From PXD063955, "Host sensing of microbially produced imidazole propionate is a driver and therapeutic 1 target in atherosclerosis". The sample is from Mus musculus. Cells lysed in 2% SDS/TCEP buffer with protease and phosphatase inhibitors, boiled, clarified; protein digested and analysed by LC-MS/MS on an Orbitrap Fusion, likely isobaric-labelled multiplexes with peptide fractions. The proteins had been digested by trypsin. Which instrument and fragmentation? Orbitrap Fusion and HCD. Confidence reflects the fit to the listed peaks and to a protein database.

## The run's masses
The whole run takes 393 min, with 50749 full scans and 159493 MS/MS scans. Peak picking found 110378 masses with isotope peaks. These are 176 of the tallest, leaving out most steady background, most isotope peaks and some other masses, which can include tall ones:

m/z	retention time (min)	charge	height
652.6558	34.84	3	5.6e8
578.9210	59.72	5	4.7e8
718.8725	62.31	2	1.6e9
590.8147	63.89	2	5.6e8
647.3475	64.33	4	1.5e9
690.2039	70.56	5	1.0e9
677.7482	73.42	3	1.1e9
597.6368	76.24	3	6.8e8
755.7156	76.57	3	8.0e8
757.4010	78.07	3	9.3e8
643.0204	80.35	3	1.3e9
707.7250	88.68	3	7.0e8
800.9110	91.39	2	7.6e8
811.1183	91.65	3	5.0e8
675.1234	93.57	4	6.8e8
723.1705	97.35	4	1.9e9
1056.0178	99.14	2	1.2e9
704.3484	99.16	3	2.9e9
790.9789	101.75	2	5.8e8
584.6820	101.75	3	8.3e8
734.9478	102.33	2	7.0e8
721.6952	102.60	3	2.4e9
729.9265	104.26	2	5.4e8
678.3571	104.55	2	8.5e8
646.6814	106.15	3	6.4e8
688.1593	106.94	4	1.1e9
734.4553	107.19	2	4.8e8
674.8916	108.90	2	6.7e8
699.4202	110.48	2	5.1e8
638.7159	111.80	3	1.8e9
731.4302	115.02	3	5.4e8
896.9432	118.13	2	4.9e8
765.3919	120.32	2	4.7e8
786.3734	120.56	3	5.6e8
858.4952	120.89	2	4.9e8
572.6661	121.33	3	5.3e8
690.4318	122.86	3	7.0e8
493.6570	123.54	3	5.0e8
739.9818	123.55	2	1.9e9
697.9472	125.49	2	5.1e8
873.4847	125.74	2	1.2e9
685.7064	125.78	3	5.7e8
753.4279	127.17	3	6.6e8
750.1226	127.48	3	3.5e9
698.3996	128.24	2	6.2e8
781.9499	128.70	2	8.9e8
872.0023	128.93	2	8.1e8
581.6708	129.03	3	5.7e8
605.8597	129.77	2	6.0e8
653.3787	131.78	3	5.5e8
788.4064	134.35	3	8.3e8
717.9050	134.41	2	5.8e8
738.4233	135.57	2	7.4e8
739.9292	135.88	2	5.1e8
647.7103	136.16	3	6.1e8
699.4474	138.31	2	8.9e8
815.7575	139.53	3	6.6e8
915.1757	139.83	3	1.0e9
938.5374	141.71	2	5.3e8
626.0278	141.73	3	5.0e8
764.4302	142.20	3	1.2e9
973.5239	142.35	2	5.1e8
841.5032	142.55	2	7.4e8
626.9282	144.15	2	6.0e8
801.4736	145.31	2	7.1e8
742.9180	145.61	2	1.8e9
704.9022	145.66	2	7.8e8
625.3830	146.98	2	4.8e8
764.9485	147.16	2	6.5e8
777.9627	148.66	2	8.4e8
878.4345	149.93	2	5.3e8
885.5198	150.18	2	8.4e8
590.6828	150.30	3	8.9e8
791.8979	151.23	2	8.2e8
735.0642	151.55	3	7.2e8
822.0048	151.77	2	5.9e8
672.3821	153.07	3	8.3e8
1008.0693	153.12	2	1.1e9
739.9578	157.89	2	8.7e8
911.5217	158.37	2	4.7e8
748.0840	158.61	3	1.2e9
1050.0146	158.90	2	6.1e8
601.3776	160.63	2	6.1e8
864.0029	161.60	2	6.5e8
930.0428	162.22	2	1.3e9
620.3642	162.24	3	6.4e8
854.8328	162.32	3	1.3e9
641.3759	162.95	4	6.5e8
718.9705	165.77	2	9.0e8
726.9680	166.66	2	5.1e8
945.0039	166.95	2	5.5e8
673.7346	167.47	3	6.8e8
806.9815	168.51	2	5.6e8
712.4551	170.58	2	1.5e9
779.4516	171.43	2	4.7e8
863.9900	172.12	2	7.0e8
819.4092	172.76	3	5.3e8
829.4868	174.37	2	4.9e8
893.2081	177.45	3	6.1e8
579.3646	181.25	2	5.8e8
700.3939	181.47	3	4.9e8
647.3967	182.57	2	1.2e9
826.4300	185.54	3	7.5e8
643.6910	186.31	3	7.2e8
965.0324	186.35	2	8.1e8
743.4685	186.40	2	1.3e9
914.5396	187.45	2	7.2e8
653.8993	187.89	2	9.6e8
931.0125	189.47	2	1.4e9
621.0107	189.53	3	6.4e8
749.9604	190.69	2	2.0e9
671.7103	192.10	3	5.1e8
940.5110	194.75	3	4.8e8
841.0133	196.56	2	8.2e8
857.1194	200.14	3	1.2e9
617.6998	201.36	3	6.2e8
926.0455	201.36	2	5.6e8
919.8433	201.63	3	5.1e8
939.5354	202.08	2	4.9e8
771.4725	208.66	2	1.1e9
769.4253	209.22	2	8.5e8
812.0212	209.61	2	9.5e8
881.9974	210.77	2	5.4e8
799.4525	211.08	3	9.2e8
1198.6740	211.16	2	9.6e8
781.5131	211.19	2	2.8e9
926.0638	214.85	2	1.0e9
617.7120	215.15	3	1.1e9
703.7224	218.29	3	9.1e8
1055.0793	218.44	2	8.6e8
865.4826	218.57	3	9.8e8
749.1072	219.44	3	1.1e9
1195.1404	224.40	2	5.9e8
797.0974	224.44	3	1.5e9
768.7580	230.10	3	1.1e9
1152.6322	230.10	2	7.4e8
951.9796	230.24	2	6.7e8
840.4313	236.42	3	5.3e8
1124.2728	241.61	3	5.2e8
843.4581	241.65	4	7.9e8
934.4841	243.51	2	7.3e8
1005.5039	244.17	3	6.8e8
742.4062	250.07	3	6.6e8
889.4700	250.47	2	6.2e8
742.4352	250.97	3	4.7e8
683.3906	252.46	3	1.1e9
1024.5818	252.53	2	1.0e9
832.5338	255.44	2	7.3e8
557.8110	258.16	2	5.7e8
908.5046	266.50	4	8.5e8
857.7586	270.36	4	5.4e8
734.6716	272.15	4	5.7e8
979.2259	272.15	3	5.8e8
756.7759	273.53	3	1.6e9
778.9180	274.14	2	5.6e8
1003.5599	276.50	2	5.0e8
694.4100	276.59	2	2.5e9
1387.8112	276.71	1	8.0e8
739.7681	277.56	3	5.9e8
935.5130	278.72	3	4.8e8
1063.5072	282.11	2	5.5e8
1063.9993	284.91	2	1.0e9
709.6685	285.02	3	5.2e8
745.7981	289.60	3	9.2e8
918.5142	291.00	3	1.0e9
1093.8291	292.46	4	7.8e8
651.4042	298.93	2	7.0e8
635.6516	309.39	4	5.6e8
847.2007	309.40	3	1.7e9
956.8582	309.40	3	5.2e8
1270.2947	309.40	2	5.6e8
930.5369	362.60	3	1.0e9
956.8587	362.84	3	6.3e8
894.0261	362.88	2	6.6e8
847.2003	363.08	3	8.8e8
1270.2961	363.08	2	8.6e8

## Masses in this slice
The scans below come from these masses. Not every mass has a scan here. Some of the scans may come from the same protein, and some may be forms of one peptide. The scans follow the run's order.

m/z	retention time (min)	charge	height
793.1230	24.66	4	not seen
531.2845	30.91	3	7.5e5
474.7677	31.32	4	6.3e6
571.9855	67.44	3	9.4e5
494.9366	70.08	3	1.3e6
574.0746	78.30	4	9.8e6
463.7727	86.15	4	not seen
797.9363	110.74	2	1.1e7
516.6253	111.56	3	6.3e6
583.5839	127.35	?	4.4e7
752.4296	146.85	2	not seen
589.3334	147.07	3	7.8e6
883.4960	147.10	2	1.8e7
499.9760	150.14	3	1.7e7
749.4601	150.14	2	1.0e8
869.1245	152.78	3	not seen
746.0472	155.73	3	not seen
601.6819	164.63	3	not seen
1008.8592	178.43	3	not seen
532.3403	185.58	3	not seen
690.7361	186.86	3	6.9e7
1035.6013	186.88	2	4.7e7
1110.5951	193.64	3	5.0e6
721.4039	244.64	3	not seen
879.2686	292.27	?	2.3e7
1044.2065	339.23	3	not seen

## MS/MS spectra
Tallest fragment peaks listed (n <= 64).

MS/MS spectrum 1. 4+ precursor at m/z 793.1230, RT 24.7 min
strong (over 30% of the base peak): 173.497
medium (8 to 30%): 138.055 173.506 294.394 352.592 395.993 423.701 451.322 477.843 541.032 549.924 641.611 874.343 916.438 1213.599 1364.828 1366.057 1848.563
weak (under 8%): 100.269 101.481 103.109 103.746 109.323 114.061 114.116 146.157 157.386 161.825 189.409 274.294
Ion assignments: none made
Ranking: unknown

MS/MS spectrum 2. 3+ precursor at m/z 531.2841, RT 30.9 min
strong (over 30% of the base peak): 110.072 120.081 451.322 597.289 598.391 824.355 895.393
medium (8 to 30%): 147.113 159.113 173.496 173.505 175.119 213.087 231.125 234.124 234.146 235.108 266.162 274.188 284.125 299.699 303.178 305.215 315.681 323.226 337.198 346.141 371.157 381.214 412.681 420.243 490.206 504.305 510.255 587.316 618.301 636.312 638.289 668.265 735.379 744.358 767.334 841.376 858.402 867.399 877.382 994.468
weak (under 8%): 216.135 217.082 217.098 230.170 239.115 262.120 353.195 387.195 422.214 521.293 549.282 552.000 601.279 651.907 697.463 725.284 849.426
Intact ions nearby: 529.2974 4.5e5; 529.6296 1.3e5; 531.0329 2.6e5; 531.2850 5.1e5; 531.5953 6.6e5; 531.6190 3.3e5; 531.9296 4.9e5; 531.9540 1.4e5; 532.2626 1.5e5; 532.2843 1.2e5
Ion assignments: y1 +K[+304.2071] (451.322), y2 +F (598.391), y2²⁺ (299.699), y3 +V (697.463), b5 (422.214), b7 +SE (638.289), b8 +E (767.334), b9 +G (824.355), b9²⁺ (412.681), b10 +A (895.393), b11 +V (994.468), b10-H2O (877.382), a10 (867.399), internal SE (217.082), imm. H (110.072), imm. F (120.081), tag ion (305.215)
Ranking: {"VGAHGSEEGAVFK[+304.2071]": "firm"}
Protein: Cytoskeleton-associated protein 4 (Ckap4, Q8BMK4)

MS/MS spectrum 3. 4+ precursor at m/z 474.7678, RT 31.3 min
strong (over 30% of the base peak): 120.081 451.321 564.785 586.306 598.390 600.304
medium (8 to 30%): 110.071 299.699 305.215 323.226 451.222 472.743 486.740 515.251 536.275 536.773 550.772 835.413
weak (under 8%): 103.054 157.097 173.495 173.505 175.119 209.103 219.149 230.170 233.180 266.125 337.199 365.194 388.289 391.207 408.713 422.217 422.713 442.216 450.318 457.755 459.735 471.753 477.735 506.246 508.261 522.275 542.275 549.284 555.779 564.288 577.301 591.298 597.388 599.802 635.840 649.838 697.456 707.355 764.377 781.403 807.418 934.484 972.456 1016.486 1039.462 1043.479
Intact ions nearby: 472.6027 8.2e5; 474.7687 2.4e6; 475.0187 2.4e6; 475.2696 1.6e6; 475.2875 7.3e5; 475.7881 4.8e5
Relative to scan 2, this peptide measures about 304.21 Da heavier. Shared peaks include scan 2's y1, y2, y2²⁺ and y3. Shifted by that mass, divided by the ion's charge: scan 2's b9²⁺ to 564.785.
Ion assignments: y1 +K[+304.2071] (451.321), y2 +F (598.390), y2²⁺ (299.699), y3 +V (697.456), b7²⁺ (471.753), b8²⁺ +E (536.275), b9²⁺ +G (564.785), b10²⁺ +A (600.304), b11²⁺ +V (649.838), b9-H2O²⁺ (555.779), b10-H2O²⁺ (591.298), internal AH (209.103), internal GAH (266.125), imm. H (110.071), imm. F (120.081), tag ion (305.215)
Ranking: {"[+304.2071]-VGAHGSEEGAVFK[+304.2071]": "firm"}
Protein: Cytoskeleton-associated protein 4 (Ckap4, Q8BMK4)

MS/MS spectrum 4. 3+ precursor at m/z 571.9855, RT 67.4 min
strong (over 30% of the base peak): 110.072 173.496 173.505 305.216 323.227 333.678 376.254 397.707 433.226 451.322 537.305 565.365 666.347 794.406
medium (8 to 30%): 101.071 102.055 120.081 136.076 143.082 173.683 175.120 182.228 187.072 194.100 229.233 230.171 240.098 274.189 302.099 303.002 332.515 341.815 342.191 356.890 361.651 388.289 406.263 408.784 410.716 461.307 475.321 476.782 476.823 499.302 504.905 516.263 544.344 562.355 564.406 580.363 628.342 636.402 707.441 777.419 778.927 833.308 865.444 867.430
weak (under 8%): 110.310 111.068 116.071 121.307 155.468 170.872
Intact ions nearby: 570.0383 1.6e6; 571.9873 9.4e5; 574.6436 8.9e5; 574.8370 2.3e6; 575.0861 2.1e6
Ion assignments: y1 +K[+304.2071] (451.322), y2 +N (565.365), y3 +A (636.402), y4 +A (707.441), b1 +[+304.2071]-T (406.263), b2 +M (537.305), b3 +E (666.347), b4 +Q (794.406), b5 +A (865.444), imm. Q (101.071), imm. E (102.055), tag ion (305.216)
Ranking: {"[+304.2071]-TMEQAAAAANK[+304.2071]": "firm"}
Protein: U2 small nuclear ribonucleoprotein B'' (Snrpb2, Q9CQI7)

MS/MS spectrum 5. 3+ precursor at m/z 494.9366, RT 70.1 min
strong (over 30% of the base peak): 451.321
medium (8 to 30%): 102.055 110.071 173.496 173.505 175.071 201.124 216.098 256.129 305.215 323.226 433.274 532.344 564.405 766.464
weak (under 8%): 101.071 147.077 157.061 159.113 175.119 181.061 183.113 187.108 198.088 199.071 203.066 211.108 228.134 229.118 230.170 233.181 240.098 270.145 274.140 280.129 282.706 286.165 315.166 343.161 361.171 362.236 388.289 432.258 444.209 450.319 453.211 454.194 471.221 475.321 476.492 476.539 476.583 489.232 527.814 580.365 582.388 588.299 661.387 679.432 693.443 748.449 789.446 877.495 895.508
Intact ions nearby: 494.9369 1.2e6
Ion assignments: y1 +K[+304.2071] (451.321), y2 +L (564.405), y2²⁺ (282.706), y3 +D (679.432), y4 +S (766.464), y5 +E (895.508), b2 +SS (175.071), b3 +V (274.140), b4 +S (361.171), b5 +Q (489.232), b6 +V (588.299), y4-H2O (748.449), y5-H2O (877.495), b2-H2O (157.061), b3-H2O (256.129), b4-H2O (343.161), b5-H2O (471.221), a2 (147.077), internal SV-CO (159.113), internal SV (187.108), internal SQ-H2O (198.088), internal VE-CO (201.124), internal SD (203.066), internal VE-H2O (211.108), internal SQ (216.098), internal QV (228.134), internal VE (229.118), internal VSQ (315.166), internal SQVE (444.209), imm. Q (101.071), imm. E (102.055), tag ion (305.215)
Ranking: {"SSVSQVESDLK[+304.2071]": "firm"}
Protein: Cytoskeleton-associated protein 4 (Ckap4, Q8BMK4)

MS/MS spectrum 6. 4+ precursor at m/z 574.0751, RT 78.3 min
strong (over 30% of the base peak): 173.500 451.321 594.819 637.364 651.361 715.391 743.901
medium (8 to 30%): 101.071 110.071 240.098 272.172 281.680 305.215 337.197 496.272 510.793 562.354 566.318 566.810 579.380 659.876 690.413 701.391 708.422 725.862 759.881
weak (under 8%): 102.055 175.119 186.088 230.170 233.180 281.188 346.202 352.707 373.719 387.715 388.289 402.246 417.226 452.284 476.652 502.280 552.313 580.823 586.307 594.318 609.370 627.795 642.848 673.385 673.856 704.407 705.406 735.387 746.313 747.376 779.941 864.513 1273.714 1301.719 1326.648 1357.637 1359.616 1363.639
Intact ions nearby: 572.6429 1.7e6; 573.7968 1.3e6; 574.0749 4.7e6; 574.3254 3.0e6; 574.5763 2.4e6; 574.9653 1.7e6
Ion assignments: y1 +K[+304.2071] (451.321), y2 +Q (579.380), y3 +E (708.422), y5 +GV (864.513), b3 +[+304.2071]-QRD (704.407), b3²⁺ (352.707), b4²⁺ +E (417.226), b6²⁺ +LG (502.280), b8²⁺ +QG (594.819), b9 +L (1301.719), b9²⁺ (651.361), b10²⁺ +Q (715.391), b11²⁺ +G (743.901), y2-NH3 (562.354), y2-NH3²⁺ (281.680), y3-H2O (690.413), y3-NH3²⁺ (346.202), y9-NH3 (1273.714), y9-NH3²⁺ (637.364), b8-NH3²⁺ (586.307), b9-NH3²⁺ (642.848), b11-NH3²⁺ (735.387), internal GQ (186.088), imm. Q (101.071), imm. E (102.055), tag ion (305.215)
Ranking: {"[+304.2071]-QRDELGQGLQGVEQK[+304.2071]": "firm"}
Protein: Cytoskeleton-associated protein 4 (Ckap4, Q8BMK4)

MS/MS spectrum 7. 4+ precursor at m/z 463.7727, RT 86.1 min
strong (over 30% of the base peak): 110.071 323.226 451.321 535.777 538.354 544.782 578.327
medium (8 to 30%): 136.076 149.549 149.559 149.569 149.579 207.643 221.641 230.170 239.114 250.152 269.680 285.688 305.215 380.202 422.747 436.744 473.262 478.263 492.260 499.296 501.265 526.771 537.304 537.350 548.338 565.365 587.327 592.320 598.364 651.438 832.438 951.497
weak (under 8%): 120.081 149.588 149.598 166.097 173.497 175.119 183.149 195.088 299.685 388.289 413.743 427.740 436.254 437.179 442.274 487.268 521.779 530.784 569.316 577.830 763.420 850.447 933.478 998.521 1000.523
Ion assignments: y1 +K[+304.2071] (451.321), y2 +S (538.354), y2²⁺ (269.680), y3 +L (651.438), b1 +[+304.2071]-H (442.274), b1²⁺ (221.641), b4²⁺ +TES (380.202), b5²⁺ +L (436.744), b6²⁺ +E (501.265), b7²⁺ +S (544.782), b5-H2O²⁺ (427.740), b6-H2O²⁺ (492.260), b7-H2O²⁺ (535.777), b8-H2O²⁺ (592.320), imm. H (110.071), tag ion (305.215)
Ranking: {"[+304.2071]-HTESLESLLSK[+304.2071]": "firm"}
Protein: Cytoskeleton-associated protein 4 (Ckap4, Q8BMK4)

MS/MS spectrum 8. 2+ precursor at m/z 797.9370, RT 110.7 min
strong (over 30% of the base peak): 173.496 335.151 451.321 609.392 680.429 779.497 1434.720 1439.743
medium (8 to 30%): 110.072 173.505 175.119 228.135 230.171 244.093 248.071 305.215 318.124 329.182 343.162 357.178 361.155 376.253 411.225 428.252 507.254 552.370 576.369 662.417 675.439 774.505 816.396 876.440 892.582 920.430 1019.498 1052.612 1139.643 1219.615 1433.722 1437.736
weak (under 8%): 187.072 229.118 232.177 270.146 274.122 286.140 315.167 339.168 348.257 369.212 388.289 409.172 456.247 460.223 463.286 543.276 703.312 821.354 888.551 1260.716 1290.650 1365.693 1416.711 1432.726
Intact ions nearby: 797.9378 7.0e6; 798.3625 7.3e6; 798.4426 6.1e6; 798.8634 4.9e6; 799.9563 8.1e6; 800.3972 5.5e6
Ion assignments: y1 +R (175.119), y2 +C[+57.0215] (335.151), y7 (821.354), y8 +V (920.430), y9 +V (1019.498), y11 +SL (1219.615), b1 +[+304.2071]-A (376.253), b2 +S (463.286), b3 +L (576.369), b4 +V (675.439), b5 +V (774.505), b6 +N (888.551), b10 (1260.716), y2-NH3 (318.124), a1 (348.257), tag ion (305.215)
Ranking: {"[+304.2071]-ASLVVNVASDC[+57.0215]R": "good"}
Protein: Probable glutathione peroxidase 8 (Gpx8, Q9D7B7)

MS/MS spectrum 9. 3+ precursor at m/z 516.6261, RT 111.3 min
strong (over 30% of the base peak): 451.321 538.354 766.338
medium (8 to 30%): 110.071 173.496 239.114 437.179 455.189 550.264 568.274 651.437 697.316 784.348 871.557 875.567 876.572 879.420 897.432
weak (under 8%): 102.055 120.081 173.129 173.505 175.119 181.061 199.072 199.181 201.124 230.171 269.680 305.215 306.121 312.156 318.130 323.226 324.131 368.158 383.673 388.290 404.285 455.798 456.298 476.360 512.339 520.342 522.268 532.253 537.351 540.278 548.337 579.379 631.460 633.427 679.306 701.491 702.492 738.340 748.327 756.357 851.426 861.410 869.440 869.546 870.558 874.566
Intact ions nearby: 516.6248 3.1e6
Relative to scan 7, the neutral mass is about 304.21 Da lighter. The peaks in common include that scan's y1, y2, y2²⁺ and y3.
Ion assignments: y1 +K[+304.2071] (451.321), y2 +S (538.354), y2²⁺ (269.680), y3 +L (651.437), b2 +HT (239.114), b3 +E (368.158), b4 +S (455.189), b5 +L (568.274), b6 +E (697.316), b7 +S (784.348), b8 +L (897.432), y2-H2O (520.342), y3-H2O (633.427), b4-H2O (437.179), b5-H2O (550.264), b6-H2O (679.306), b7-H2O (766.338), b7-H2O²⁺ (383.673), b8-H2O (879.420), b10-H2O²⁺ (540.278), a7 (756.357), a8 (869.440), internal SL-CO (173.129), internal SL (201.124), internal TES (318.130), imm. E (102.055), imm. H (110.071), tag ion (305.215)
Ranking: {"HTESLESLLSK[+304.2071]": "firm"}
Protein: Cytoskeleton-associated protein 4 (Ckap4, Q8BMK4)

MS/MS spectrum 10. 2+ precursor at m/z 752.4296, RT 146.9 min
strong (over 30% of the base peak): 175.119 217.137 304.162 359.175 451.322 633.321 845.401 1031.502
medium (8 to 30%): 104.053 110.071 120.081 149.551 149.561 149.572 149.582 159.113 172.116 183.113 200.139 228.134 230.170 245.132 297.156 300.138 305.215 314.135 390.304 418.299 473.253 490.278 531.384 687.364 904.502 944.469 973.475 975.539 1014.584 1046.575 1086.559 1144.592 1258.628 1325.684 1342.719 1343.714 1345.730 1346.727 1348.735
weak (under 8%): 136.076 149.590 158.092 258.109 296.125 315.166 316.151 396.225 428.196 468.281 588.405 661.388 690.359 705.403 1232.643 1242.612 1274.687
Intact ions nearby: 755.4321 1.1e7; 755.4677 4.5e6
Ion assignments: y1 +R (175.119), y4 +PAF (490.278), y6 +AE (690.359), y9 +GPE (973.475), y10 +L (1086.559), b1 +[+304.2071]-I (418.299), b2 +L (531.384), b3 +G (588.405), b7 (1014.584), y1-NH3 (158.092), y4-NH3 (473.253), a1 (390.304), imm. F (120.081), tag ion (305.215)
Ranking: {"[+304.2071]-ILGPEAEPAFR": "firm"}
Protein: Probable glutathione peroxidase 8 (Gpx8, Q9D7B7)

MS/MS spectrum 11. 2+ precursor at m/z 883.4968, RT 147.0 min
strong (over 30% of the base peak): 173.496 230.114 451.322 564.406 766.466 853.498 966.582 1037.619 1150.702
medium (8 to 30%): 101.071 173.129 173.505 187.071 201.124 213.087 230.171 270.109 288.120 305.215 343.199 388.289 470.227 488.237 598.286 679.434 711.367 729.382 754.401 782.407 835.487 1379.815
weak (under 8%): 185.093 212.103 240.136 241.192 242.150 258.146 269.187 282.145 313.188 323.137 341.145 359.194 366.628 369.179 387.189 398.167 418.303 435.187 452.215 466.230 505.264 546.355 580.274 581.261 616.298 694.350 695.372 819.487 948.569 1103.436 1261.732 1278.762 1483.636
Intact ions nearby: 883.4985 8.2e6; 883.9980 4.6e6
Ion assignments: y1 +K[+304.2071] (451.322), y2 +L (564.406), y3 +D (679.434), y4 +S (766.466), y5 +S (853.498), y6 +L (966.582), y7 +A (1037.619), y8 +L (1150.702), y9 +Q (1278.762), y10 +T (1379.815), b2 +SL (201.124), b3 +G (258.146), b4 +E (387.189), b5 +T (488.237), b6 +Q (616.298), b7 +L (729.382), y5-H2O (835.487), y6-H2O (948.569), y9-NH3 (1261.732), b3-H2O (240.136), b4-H2O (369.179), b5-H2O (470.227), b6-H2O (598.286), b7-H2O (711.367), b8-H2O (782.407), a2 (173.129), a4 (359.194), internal GE (187.071), internal TQ-H2O (212.103), internal TQ (230.114), internal QL (242.150), internal GET-H2O (270.109), internal GET (288.120), internal QLA (313.188), internal TQL (343.199), imm. Q (101.071), tag ion (305.215)
Ranking: {"SLGETQLALSSDLK[+304.2071]": "firm"}
Protein: Cytoskeleton-associated protein 4 (Ckap4, Q8BMK4)

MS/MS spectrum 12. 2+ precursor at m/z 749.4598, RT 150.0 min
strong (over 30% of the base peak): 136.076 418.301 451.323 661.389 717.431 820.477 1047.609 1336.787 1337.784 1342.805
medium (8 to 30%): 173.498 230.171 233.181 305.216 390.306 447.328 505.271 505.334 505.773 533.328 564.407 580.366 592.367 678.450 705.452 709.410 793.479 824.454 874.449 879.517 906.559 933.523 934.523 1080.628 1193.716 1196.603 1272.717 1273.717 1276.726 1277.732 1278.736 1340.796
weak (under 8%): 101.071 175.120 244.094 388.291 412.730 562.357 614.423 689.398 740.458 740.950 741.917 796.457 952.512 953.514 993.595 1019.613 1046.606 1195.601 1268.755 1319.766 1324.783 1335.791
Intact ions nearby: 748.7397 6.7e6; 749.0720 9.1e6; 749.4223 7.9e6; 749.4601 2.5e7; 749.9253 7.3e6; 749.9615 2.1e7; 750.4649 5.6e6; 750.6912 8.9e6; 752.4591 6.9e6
Ion assignments: y1 +K[+304.2071] (451.323), y2 +L (564.407), y3 +N (678.450), y4 +D (793.479), y5 +L (906.559), y6 +S (993.595), y7 +S (1080.628), b1 +[+304.2071]-L (418.301), b2 +S (505.334), b3 +S (592.367), b4 +L (705.452), b5 +D (820.477), b6 +N (934.523), b7 +L (1047.609), a1 (390.306), a7 (1019.613), prec-H2O²⁺ (740.458), prec-NH3²⁺ (740.950), tag ion (305.216)
Ranking: {"[+304.2071]-LSSLDNLK[+304.2071]": "firm"}
Protein: Cytoskeleton-associated protein 4 (Ckap4, Q8BMK4)
Probable co-eluting peptide: [+304.2071]-IDQYQGADAVGLEEK[+304.2071] (3+), giving b2 (533.328), y2 (580.366), b3 (661.389), y3 (709.410), b4 (824.454), y5 (879.517), b5 (952.512), b8 (1195.601)

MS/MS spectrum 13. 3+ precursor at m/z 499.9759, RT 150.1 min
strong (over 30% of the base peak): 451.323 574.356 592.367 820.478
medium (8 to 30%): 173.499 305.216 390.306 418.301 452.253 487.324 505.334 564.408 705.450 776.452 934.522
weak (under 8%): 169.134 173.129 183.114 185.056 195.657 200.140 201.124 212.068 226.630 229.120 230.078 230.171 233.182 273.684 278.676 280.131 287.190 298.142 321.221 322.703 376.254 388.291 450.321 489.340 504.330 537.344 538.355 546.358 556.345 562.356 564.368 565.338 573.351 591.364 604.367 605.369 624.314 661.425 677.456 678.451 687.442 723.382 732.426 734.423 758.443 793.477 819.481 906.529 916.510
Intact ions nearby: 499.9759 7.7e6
Same neutral mass as scan 12, in a different charge state and at about the same time. The peaks in common include that scan's b3, b4, b5, b6, y1, y2, y3 and y4.
Ion assignments: y1 +K[+304.2071] (451.323), y2 +L (564.408), y3 +N (678.451), y4 +D (793.477), b1 +[+304.2071]-L (418.301), b2 +S (505.334), b3 +S (592.367), b4 +L (705.450), b5 +D (820.478), b6 +N (934.522), y3-NH3 (661.425), y4-NH3 (776.452), b2-H2O (487.324), b3-H2O (574.356), b4-H2O (687.442), b6-H2O (916.510), a1 (390.306), a3 (564.368), a4 (677.456), a6 (906.529), internal SL-CO (173.129), internal SL-H2O (183.114), internal SL (201.124), internal LD (229.120), internal DN (230.078), tag ion (305.216)
Ranking: {"[+304.2071]-LSSLDNLK[+304.2071]": "firm"}
Protein: Cytoskeleton-associated protein 4 (Ckap4, Q8BMK4)

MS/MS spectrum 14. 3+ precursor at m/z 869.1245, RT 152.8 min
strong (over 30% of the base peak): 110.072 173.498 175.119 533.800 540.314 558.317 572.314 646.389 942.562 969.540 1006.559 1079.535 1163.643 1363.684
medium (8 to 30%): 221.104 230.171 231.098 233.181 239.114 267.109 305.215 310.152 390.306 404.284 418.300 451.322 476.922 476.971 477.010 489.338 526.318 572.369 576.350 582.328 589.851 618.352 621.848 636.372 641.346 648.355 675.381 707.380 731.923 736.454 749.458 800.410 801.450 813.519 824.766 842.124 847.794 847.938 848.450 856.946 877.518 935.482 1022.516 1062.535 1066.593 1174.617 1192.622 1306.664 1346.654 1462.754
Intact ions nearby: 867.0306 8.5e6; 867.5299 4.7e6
Ion assignments: y1 +R (175.119), y6 (646.389), y8 +SD (848.450), y9 +S (935.482), y10 +S (1022.516), y11 +G (1079.535), y12 +L (1192.622), y13 +N (1306.664), y14 +G (1363.684), y15 +V (1462.754), y16²⁺ +H (800.410), b1 +[+304.2071]-L (418.300), b2 +A (489.338), b3 +M[+15.9949] (636.372), b4 +L (749.458), b5 +Q (877.518), b6 +E (1006.559), b7²⁺ +H (572.314), b8²⁺ +V (621.848), b10²⁺ +GN (707.380), y12-H2O (1174.617), y14-NH3 (1346.654), b5-CH4SO (813.519), b6-CH4SO (942.562), b9-H2O²⁺ (641.346), a1 (390.306), prec-CH4SO³⁺ (847.794), internal EH-CO (239.114), internal EH (267.109), imm. H (110.072), tag ion (305.215)
Ranking: {"[+304.2071]-LAM[+15.9949]LQEHVGNLGSSSDLASTVR": "firm"}
Protein: Cytoskeleton-associated protein 4 (Ckap4, Q8BMK4)

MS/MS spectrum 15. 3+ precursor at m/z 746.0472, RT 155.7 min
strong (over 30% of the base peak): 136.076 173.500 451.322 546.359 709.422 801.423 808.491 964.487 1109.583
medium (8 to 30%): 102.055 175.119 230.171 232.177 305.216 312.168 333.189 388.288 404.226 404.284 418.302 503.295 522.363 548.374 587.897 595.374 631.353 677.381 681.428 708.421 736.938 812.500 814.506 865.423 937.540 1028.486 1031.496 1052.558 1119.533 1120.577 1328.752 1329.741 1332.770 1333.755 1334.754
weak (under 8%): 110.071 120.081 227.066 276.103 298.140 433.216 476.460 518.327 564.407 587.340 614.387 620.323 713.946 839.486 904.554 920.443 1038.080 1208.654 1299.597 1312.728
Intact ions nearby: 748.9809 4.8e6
Ion assignments: y1 +R (175.119), y3 +SA (333.189), y4 +A (404.226), y5 +V (503.295), y6 +Q (631.353), y8 +SM[+15.9949] (865.423), y8²⁺ (433.216), y9 +Y (1028.486), y12 +DGV (1299.597), b1 +[+304.2071]-L (418.302), b2 +Q (546.359), b3 +Y (709.422), b4 +V (808.491), b5 +E (937.540), b6 +D (1052.558), b7 +G (1109.583), b8 +V (1208.654), y8-CH4SO (801.423), y9-CH4SO (964.487), y11-CH4SO (1120.577), a3 (681.428), imm. E (102.055), imm. Y (136.076), tag ion (305.216)
Ranking: {"[+304.2071]-LQYVEDGVYSM[+15.9949]QVASAR": "firm"}
Protein: Cytoskeleton-associated protein 4 (Ckap4, Q8BMK4)

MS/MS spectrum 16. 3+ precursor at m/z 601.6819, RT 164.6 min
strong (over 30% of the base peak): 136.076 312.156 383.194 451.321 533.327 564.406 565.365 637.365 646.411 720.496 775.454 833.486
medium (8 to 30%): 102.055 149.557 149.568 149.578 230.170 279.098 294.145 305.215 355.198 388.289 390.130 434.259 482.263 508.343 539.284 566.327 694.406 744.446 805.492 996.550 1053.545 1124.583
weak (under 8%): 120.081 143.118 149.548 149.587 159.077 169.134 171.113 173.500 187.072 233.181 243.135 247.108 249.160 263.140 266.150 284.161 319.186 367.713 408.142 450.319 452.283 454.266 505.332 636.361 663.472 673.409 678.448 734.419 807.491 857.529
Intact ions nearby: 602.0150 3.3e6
Ion assignments: y1 +K[+304.2071] (451.321), y2 +N (565.365), y3 +E (694.406), y4 +L (807.491), b1 +[+304.2071]-F (452.283), b2 +N (566.327), b3 +A (637.365), b4 +P (734.419), b5 +V (833.486), b6 +Y (996.550), a5 (805.492), imm. E (102.055), imm. F (120.081), imm. Y (136.076), tag ion (305.215)
Ranking: {"[+304.2071]-FNAPVYLENK[+304.2071]": "firm"}
Protein: H/ACA ribonucleoprotein complex subunit 1 (Gar1, Q9CY66)

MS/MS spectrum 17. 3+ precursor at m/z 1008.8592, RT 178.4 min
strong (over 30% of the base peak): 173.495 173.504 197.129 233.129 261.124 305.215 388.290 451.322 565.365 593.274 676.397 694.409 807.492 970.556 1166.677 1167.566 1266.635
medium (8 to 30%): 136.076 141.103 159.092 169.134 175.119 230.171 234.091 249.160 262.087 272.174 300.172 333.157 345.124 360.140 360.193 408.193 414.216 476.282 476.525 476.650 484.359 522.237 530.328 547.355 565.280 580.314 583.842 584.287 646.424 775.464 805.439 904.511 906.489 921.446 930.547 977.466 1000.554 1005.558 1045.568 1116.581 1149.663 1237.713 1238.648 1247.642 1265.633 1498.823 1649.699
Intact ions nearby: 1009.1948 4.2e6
Relative to scan 16, the neutral mass is about 1221.53 Da heavier. Recurring here: scan 16's y1, y2, y3 and y4.
Ion assignments: y1 +K[+304.2071] (451.322), y2 +N (565.365), y3 +E (694.409), y4 +L (807.492), y5 +Y (970.556), y7 +PV (1166.677), y7²⁺ (583.842), y8 +A (1237.713), y10 +FN (1498.823), b2 +C[+57.0215]T (262.087), b7 (1167.566), b7²⁺ (584.287), b8 +V (1266.635), y2-H2O (547.355), y3-H2O (676.397), b3-H2O (345.124), b13-NH3²⁺ (921.446), a2 (234.091), a8 (1238.648), internal VP-CO (169.134), internal VP (197.129), internal PY-CO (233.129), internal PY (261.124), internal FNA (333.157), internal TEE (360.140), internal VPY (360.193), internal PYF (408.193), internal PYFN (522.237), internal PYFNA (593.274), internal NK[+304.2071]V (646.424), internal ENK[+304.2071]V (775.464), internal EENK[+304.2071] (805.439), imm. Y (136.076), tag ion (305.215)
Ranking: {"C[+57.0215]TTEENK[+304.2071]VPYFNAPVYLENK[+304.2071]": "firm"}
Protein: H/ACA ribonucleoprotein complex subunit 1 (Gar1, Q9CY66)

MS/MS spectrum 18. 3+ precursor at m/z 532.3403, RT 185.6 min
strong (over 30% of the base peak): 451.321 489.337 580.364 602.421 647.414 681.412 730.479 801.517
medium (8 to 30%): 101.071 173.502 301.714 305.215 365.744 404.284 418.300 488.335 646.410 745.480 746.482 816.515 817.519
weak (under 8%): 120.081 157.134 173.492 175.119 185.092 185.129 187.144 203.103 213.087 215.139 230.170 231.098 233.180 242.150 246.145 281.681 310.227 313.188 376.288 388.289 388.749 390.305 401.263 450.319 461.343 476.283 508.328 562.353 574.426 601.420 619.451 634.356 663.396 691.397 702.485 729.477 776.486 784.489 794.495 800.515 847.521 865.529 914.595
Ion assignments: y1 +K[+304.2071] (451.321), y2 +E (580.364), y3 +T (681.412), y4 +L (794.495), y5 +A (865.529), b1 +[+304.2071]-L (418.300), b2 +A (489.337), b3 +L (602.421), b4 +Q (730.479), b5 +A (801.517), b6 +L (914.595), y2-H2O (562.353), y2-H2O²⁺ (281.681), y3-H2O (663.396), y4-H2O (776.486), y4-H2O²⁺ (388.749), y5-H2O (847.521), b5-NH3 (784.489), a1 (390.305), a2 (461.343), a3 (574.426), a4 (702.485), internal AL-CO (157.134), internal AL (185.129), internal LT-CO (187.144), internal TE-CO (203.103), internal TE-H2O (213.087), internal LT (215.139), internal TE (231.098), internal LQ (242.150), internal ALQ (313.188), imm. Q (101.071), tag ion (305.215)
Ranking: {"[+304.2071]-LALQALTEK[+304.2071]": "firm"}
Protein: Cytoskeleton-associated protein 4 (Ckap4, Q8BMK4)

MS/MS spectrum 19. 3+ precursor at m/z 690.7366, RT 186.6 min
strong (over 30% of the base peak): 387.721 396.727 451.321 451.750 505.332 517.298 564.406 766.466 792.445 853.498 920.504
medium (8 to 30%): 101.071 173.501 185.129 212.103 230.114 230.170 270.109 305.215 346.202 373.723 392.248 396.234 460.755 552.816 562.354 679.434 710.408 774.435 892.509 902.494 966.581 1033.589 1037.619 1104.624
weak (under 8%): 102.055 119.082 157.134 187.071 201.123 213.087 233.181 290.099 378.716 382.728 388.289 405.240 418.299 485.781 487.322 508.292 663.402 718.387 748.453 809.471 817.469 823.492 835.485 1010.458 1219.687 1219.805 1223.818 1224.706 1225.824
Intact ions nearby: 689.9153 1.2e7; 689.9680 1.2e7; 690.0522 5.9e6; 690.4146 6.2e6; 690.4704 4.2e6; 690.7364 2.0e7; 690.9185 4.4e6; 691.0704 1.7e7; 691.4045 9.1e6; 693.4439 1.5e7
Compared with scan 11, the neutral mass is about 304.21 Da heavier. Shared peaks include scan 11's y1, y2, y3, y4, y5, y6 and y7. Moved by the same mass: scan 11's b2 to 505.332, b3 to 562.354, b5 to 792.445, b6 to 920.504, b7 to 1033.589.
Ion assignments: y1 +K[+304.2071] (451.321), y2 +L (564.406), y3 +D (679.434), y4 +S (766.466), y5 +S (853.498), y6 +L (966.581), y7 +A (1037.619), b1 +[+304.2071]-S (392.248), b2 +L (505.332), b3 +G (562.354), b5 +ET (792.445), b6 +Q (920.504), b7 +L (1033.589), b8 +A (1104.624), y4-H2O (748.453), y5-H2O (835.485), b2-H2O (487.322), b5-H2O (774.435), b6-H2O (902.494), a6 (892.509), internal LA-CO (157.134), internal LA (185.129), internal GE (187.071), internal LS (201.123), internal TQ-H2O (212.103), internal TQ (230.114), internal SSD (290.099), imm. Q (101.071), imm. E (102.055), tag ion (305.215)
Ranking: {"[+304.2071]-SLGETQLALSSDLK[+304.2071]": "firm"}
Protein: Cytoskeleton-associated protein 4 (Ckap4, Q8BMK4)

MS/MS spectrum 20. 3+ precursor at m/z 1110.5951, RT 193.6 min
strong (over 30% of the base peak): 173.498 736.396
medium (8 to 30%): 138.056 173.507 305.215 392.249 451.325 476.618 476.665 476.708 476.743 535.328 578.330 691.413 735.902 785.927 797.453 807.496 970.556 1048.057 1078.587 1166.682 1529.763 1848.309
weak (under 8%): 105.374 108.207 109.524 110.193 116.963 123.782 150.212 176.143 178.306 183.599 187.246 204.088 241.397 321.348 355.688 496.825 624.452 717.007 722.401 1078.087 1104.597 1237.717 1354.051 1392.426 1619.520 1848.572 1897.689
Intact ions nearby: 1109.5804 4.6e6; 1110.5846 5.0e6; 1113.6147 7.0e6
Ion assignments: y1 +K[+304.2071] (451.325), y4 +LEN (807.496), y5 +Y (970.556), y7 +PV (1166.682), y8 +A (1237.717), b7²⁺ (736.396), b8²⁺ +V (785.927), prec-NH3³⁺ (1104.597), tag ion (305.215)
Ranking: {"[+304.2071]-C[+57.0215]TTEENK[+304.2071]VPYFNAPVYLENK[+304.2071] at M+1": "good"}
Protein: H/ACA ribonucleoprotein complex subunit 1 (Gar1, Q9CY66)

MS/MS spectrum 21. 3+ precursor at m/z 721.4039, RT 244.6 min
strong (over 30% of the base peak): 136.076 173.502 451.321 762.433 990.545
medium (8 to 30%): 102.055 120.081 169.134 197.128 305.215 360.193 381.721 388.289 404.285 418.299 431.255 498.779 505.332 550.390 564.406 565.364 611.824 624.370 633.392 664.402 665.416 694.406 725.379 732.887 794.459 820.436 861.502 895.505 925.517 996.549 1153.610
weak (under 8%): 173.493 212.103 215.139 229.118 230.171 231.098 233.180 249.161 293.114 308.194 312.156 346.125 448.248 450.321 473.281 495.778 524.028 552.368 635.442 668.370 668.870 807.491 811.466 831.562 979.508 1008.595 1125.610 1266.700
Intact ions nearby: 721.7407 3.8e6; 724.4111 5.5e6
Relative to scan 16, this peptide measures about 359.17 Da heavier. Shared peaks include that scan's y1, y2, y3 and y4. Shifted by that mass: that scan's b1 to 811.466 (b4 here), b3 to 996.549 (b6 here).
Ion assignments: y1 +K[+304.2071] (451.321), y2 +N (565.364), y3 +E (694.406), y4 +L (807.491), b1 +[+304.2071]-V (404.285), b3 +PY (664.402), b4 +F (811.466), b5 +N (925.517), b6 +A (996.549), internal PVY (360.193), imm. E (102.055), imm. F (120.081), imm. Y (136.076), tag ion (305.215)
Ranking: {"[+304.2071]-VPYFNAPVYLENK[+304.2071]": "good"}
Protein: H/ACA ribonucleoprotein complex subunit 1 (Gar1, Q9CY66)
Probable co-eluting peptide: [+304.2071]-LSQEVEYLTEDVK[+304.2071] (3+), giving b2 (505.332), y2 (550.390), b3 (633.392), y3 (665.416), b4 (762.433), y4 (794.459), b5 (861.502), y5 (895.505), b6 (990.545), y6 (1008.595), b7 (1153.610), b8 (1266.700)

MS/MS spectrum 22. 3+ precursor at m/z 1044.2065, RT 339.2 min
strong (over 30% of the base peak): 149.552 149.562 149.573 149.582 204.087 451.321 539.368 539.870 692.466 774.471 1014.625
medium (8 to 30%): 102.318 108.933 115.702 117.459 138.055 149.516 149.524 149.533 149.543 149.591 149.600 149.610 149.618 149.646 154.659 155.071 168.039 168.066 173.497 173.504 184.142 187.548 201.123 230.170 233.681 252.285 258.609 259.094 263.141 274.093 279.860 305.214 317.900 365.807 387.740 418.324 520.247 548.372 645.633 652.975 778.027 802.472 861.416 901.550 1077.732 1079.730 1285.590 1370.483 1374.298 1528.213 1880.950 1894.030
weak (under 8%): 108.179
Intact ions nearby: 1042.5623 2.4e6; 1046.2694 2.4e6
Ion assignments: none made
Ranking: no reliable match

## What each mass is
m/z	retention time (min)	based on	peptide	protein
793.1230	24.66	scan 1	not assigned	-
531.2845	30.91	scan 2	VGAHGSEEGAVFK[+304.2071]	Ckap4
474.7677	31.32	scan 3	[+304.2071]-VGAHGSEEGAVFK[+304.2071]	Ckap4
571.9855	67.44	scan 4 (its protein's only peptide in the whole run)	[+304.2071]-TMEQAAAAANK[+304.2071]	Snrpb2 (rests on one peptide)
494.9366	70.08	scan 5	SSVSQVESDLK[+304.2071]	Ckap4
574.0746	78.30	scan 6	[+304.2071]-QRDELGQGLQGVEQK[+304.2071]	Ckap4
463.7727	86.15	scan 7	[+304.2071]-HTESLESLLSK[+304.2071]	Ckap4
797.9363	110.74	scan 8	[+304.2071]-ASLVVNVASDC[+57.0215]R	Gpx8
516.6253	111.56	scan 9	HTESLESLLSK[+304.2071]	Ckap4
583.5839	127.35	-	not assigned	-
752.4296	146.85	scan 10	[+304.2071]-ILGPEAEPAFR	Gpx8
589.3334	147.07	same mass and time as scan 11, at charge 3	SLGETQLALSSDLK[+304.2071]	Ckap4
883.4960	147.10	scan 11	SLGETQLALSSDLK[+304.2071]	Ckap4
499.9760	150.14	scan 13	[+304.2071]-LSSLDNLK[+304.2071]	Ckap4
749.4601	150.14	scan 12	[+304.2071]-LSSLDNLK[+304.2071]	Ckap4
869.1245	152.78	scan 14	[+304.2071]-LAM[+15.9949]LQEHVGNLGSSSDLASTVR	Ckap4
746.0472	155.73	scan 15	[+304.2071]-LQYVEDGVYSM[+15.9949]QVASAR	Ckap4
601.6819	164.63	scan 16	[+304.2071]-FNAPVYLENK[+304.2071]	Gar1
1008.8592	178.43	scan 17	C[+57.0215]TTEENK[+304.2071]VPYFNAPVYLENK[+304.2071]	Gar1
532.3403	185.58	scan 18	[+304.2071]-LALQALTEK[+304.2071]	Ckap4
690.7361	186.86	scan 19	[+304.2071]-SLGETQLALSSDLK[+304.2071]	Ckap4
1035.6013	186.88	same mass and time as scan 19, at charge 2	[+304.2071]-SLGETQLALSSDLK[+304.2071]	Ckap4
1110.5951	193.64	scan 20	[+304.2071]-C[+57.0215]TTEENK[+304.2071]VPYFNAPVYLENK[+304.2071] at M+1	Gar1
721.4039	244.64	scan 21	[+304.2071]-VPYFNAPVYLENK[+304.2071]	Gar1
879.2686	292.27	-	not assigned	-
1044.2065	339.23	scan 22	not assigned	-

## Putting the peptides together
- Scans 2, 3, 5, 6, 7, 9, 11, 12, 13, 14, 15, 18 and 19: 9 peptides of Cytoskeleton-associated protein 4 (Ckap4, Q8BMK4). These scans cover residues 126-140, 327-335, 362-374, 393-420, 428-463 and 506-524 of its 575 residues.
- Scans 8 and 10: 2 peptides of Probable glutathione peroxidase 8 (Gpx8, Q9D7B7). These scans cover residues 69-80 and 142-152 of its 209 residues.
- Scans 16, 17, 20 and 21: 3 peptides of H/ACA ribonucleoprotein complex subunit 1 (Gar1, Q9CY66). These scans cover residues 99-118 of its 231 residues.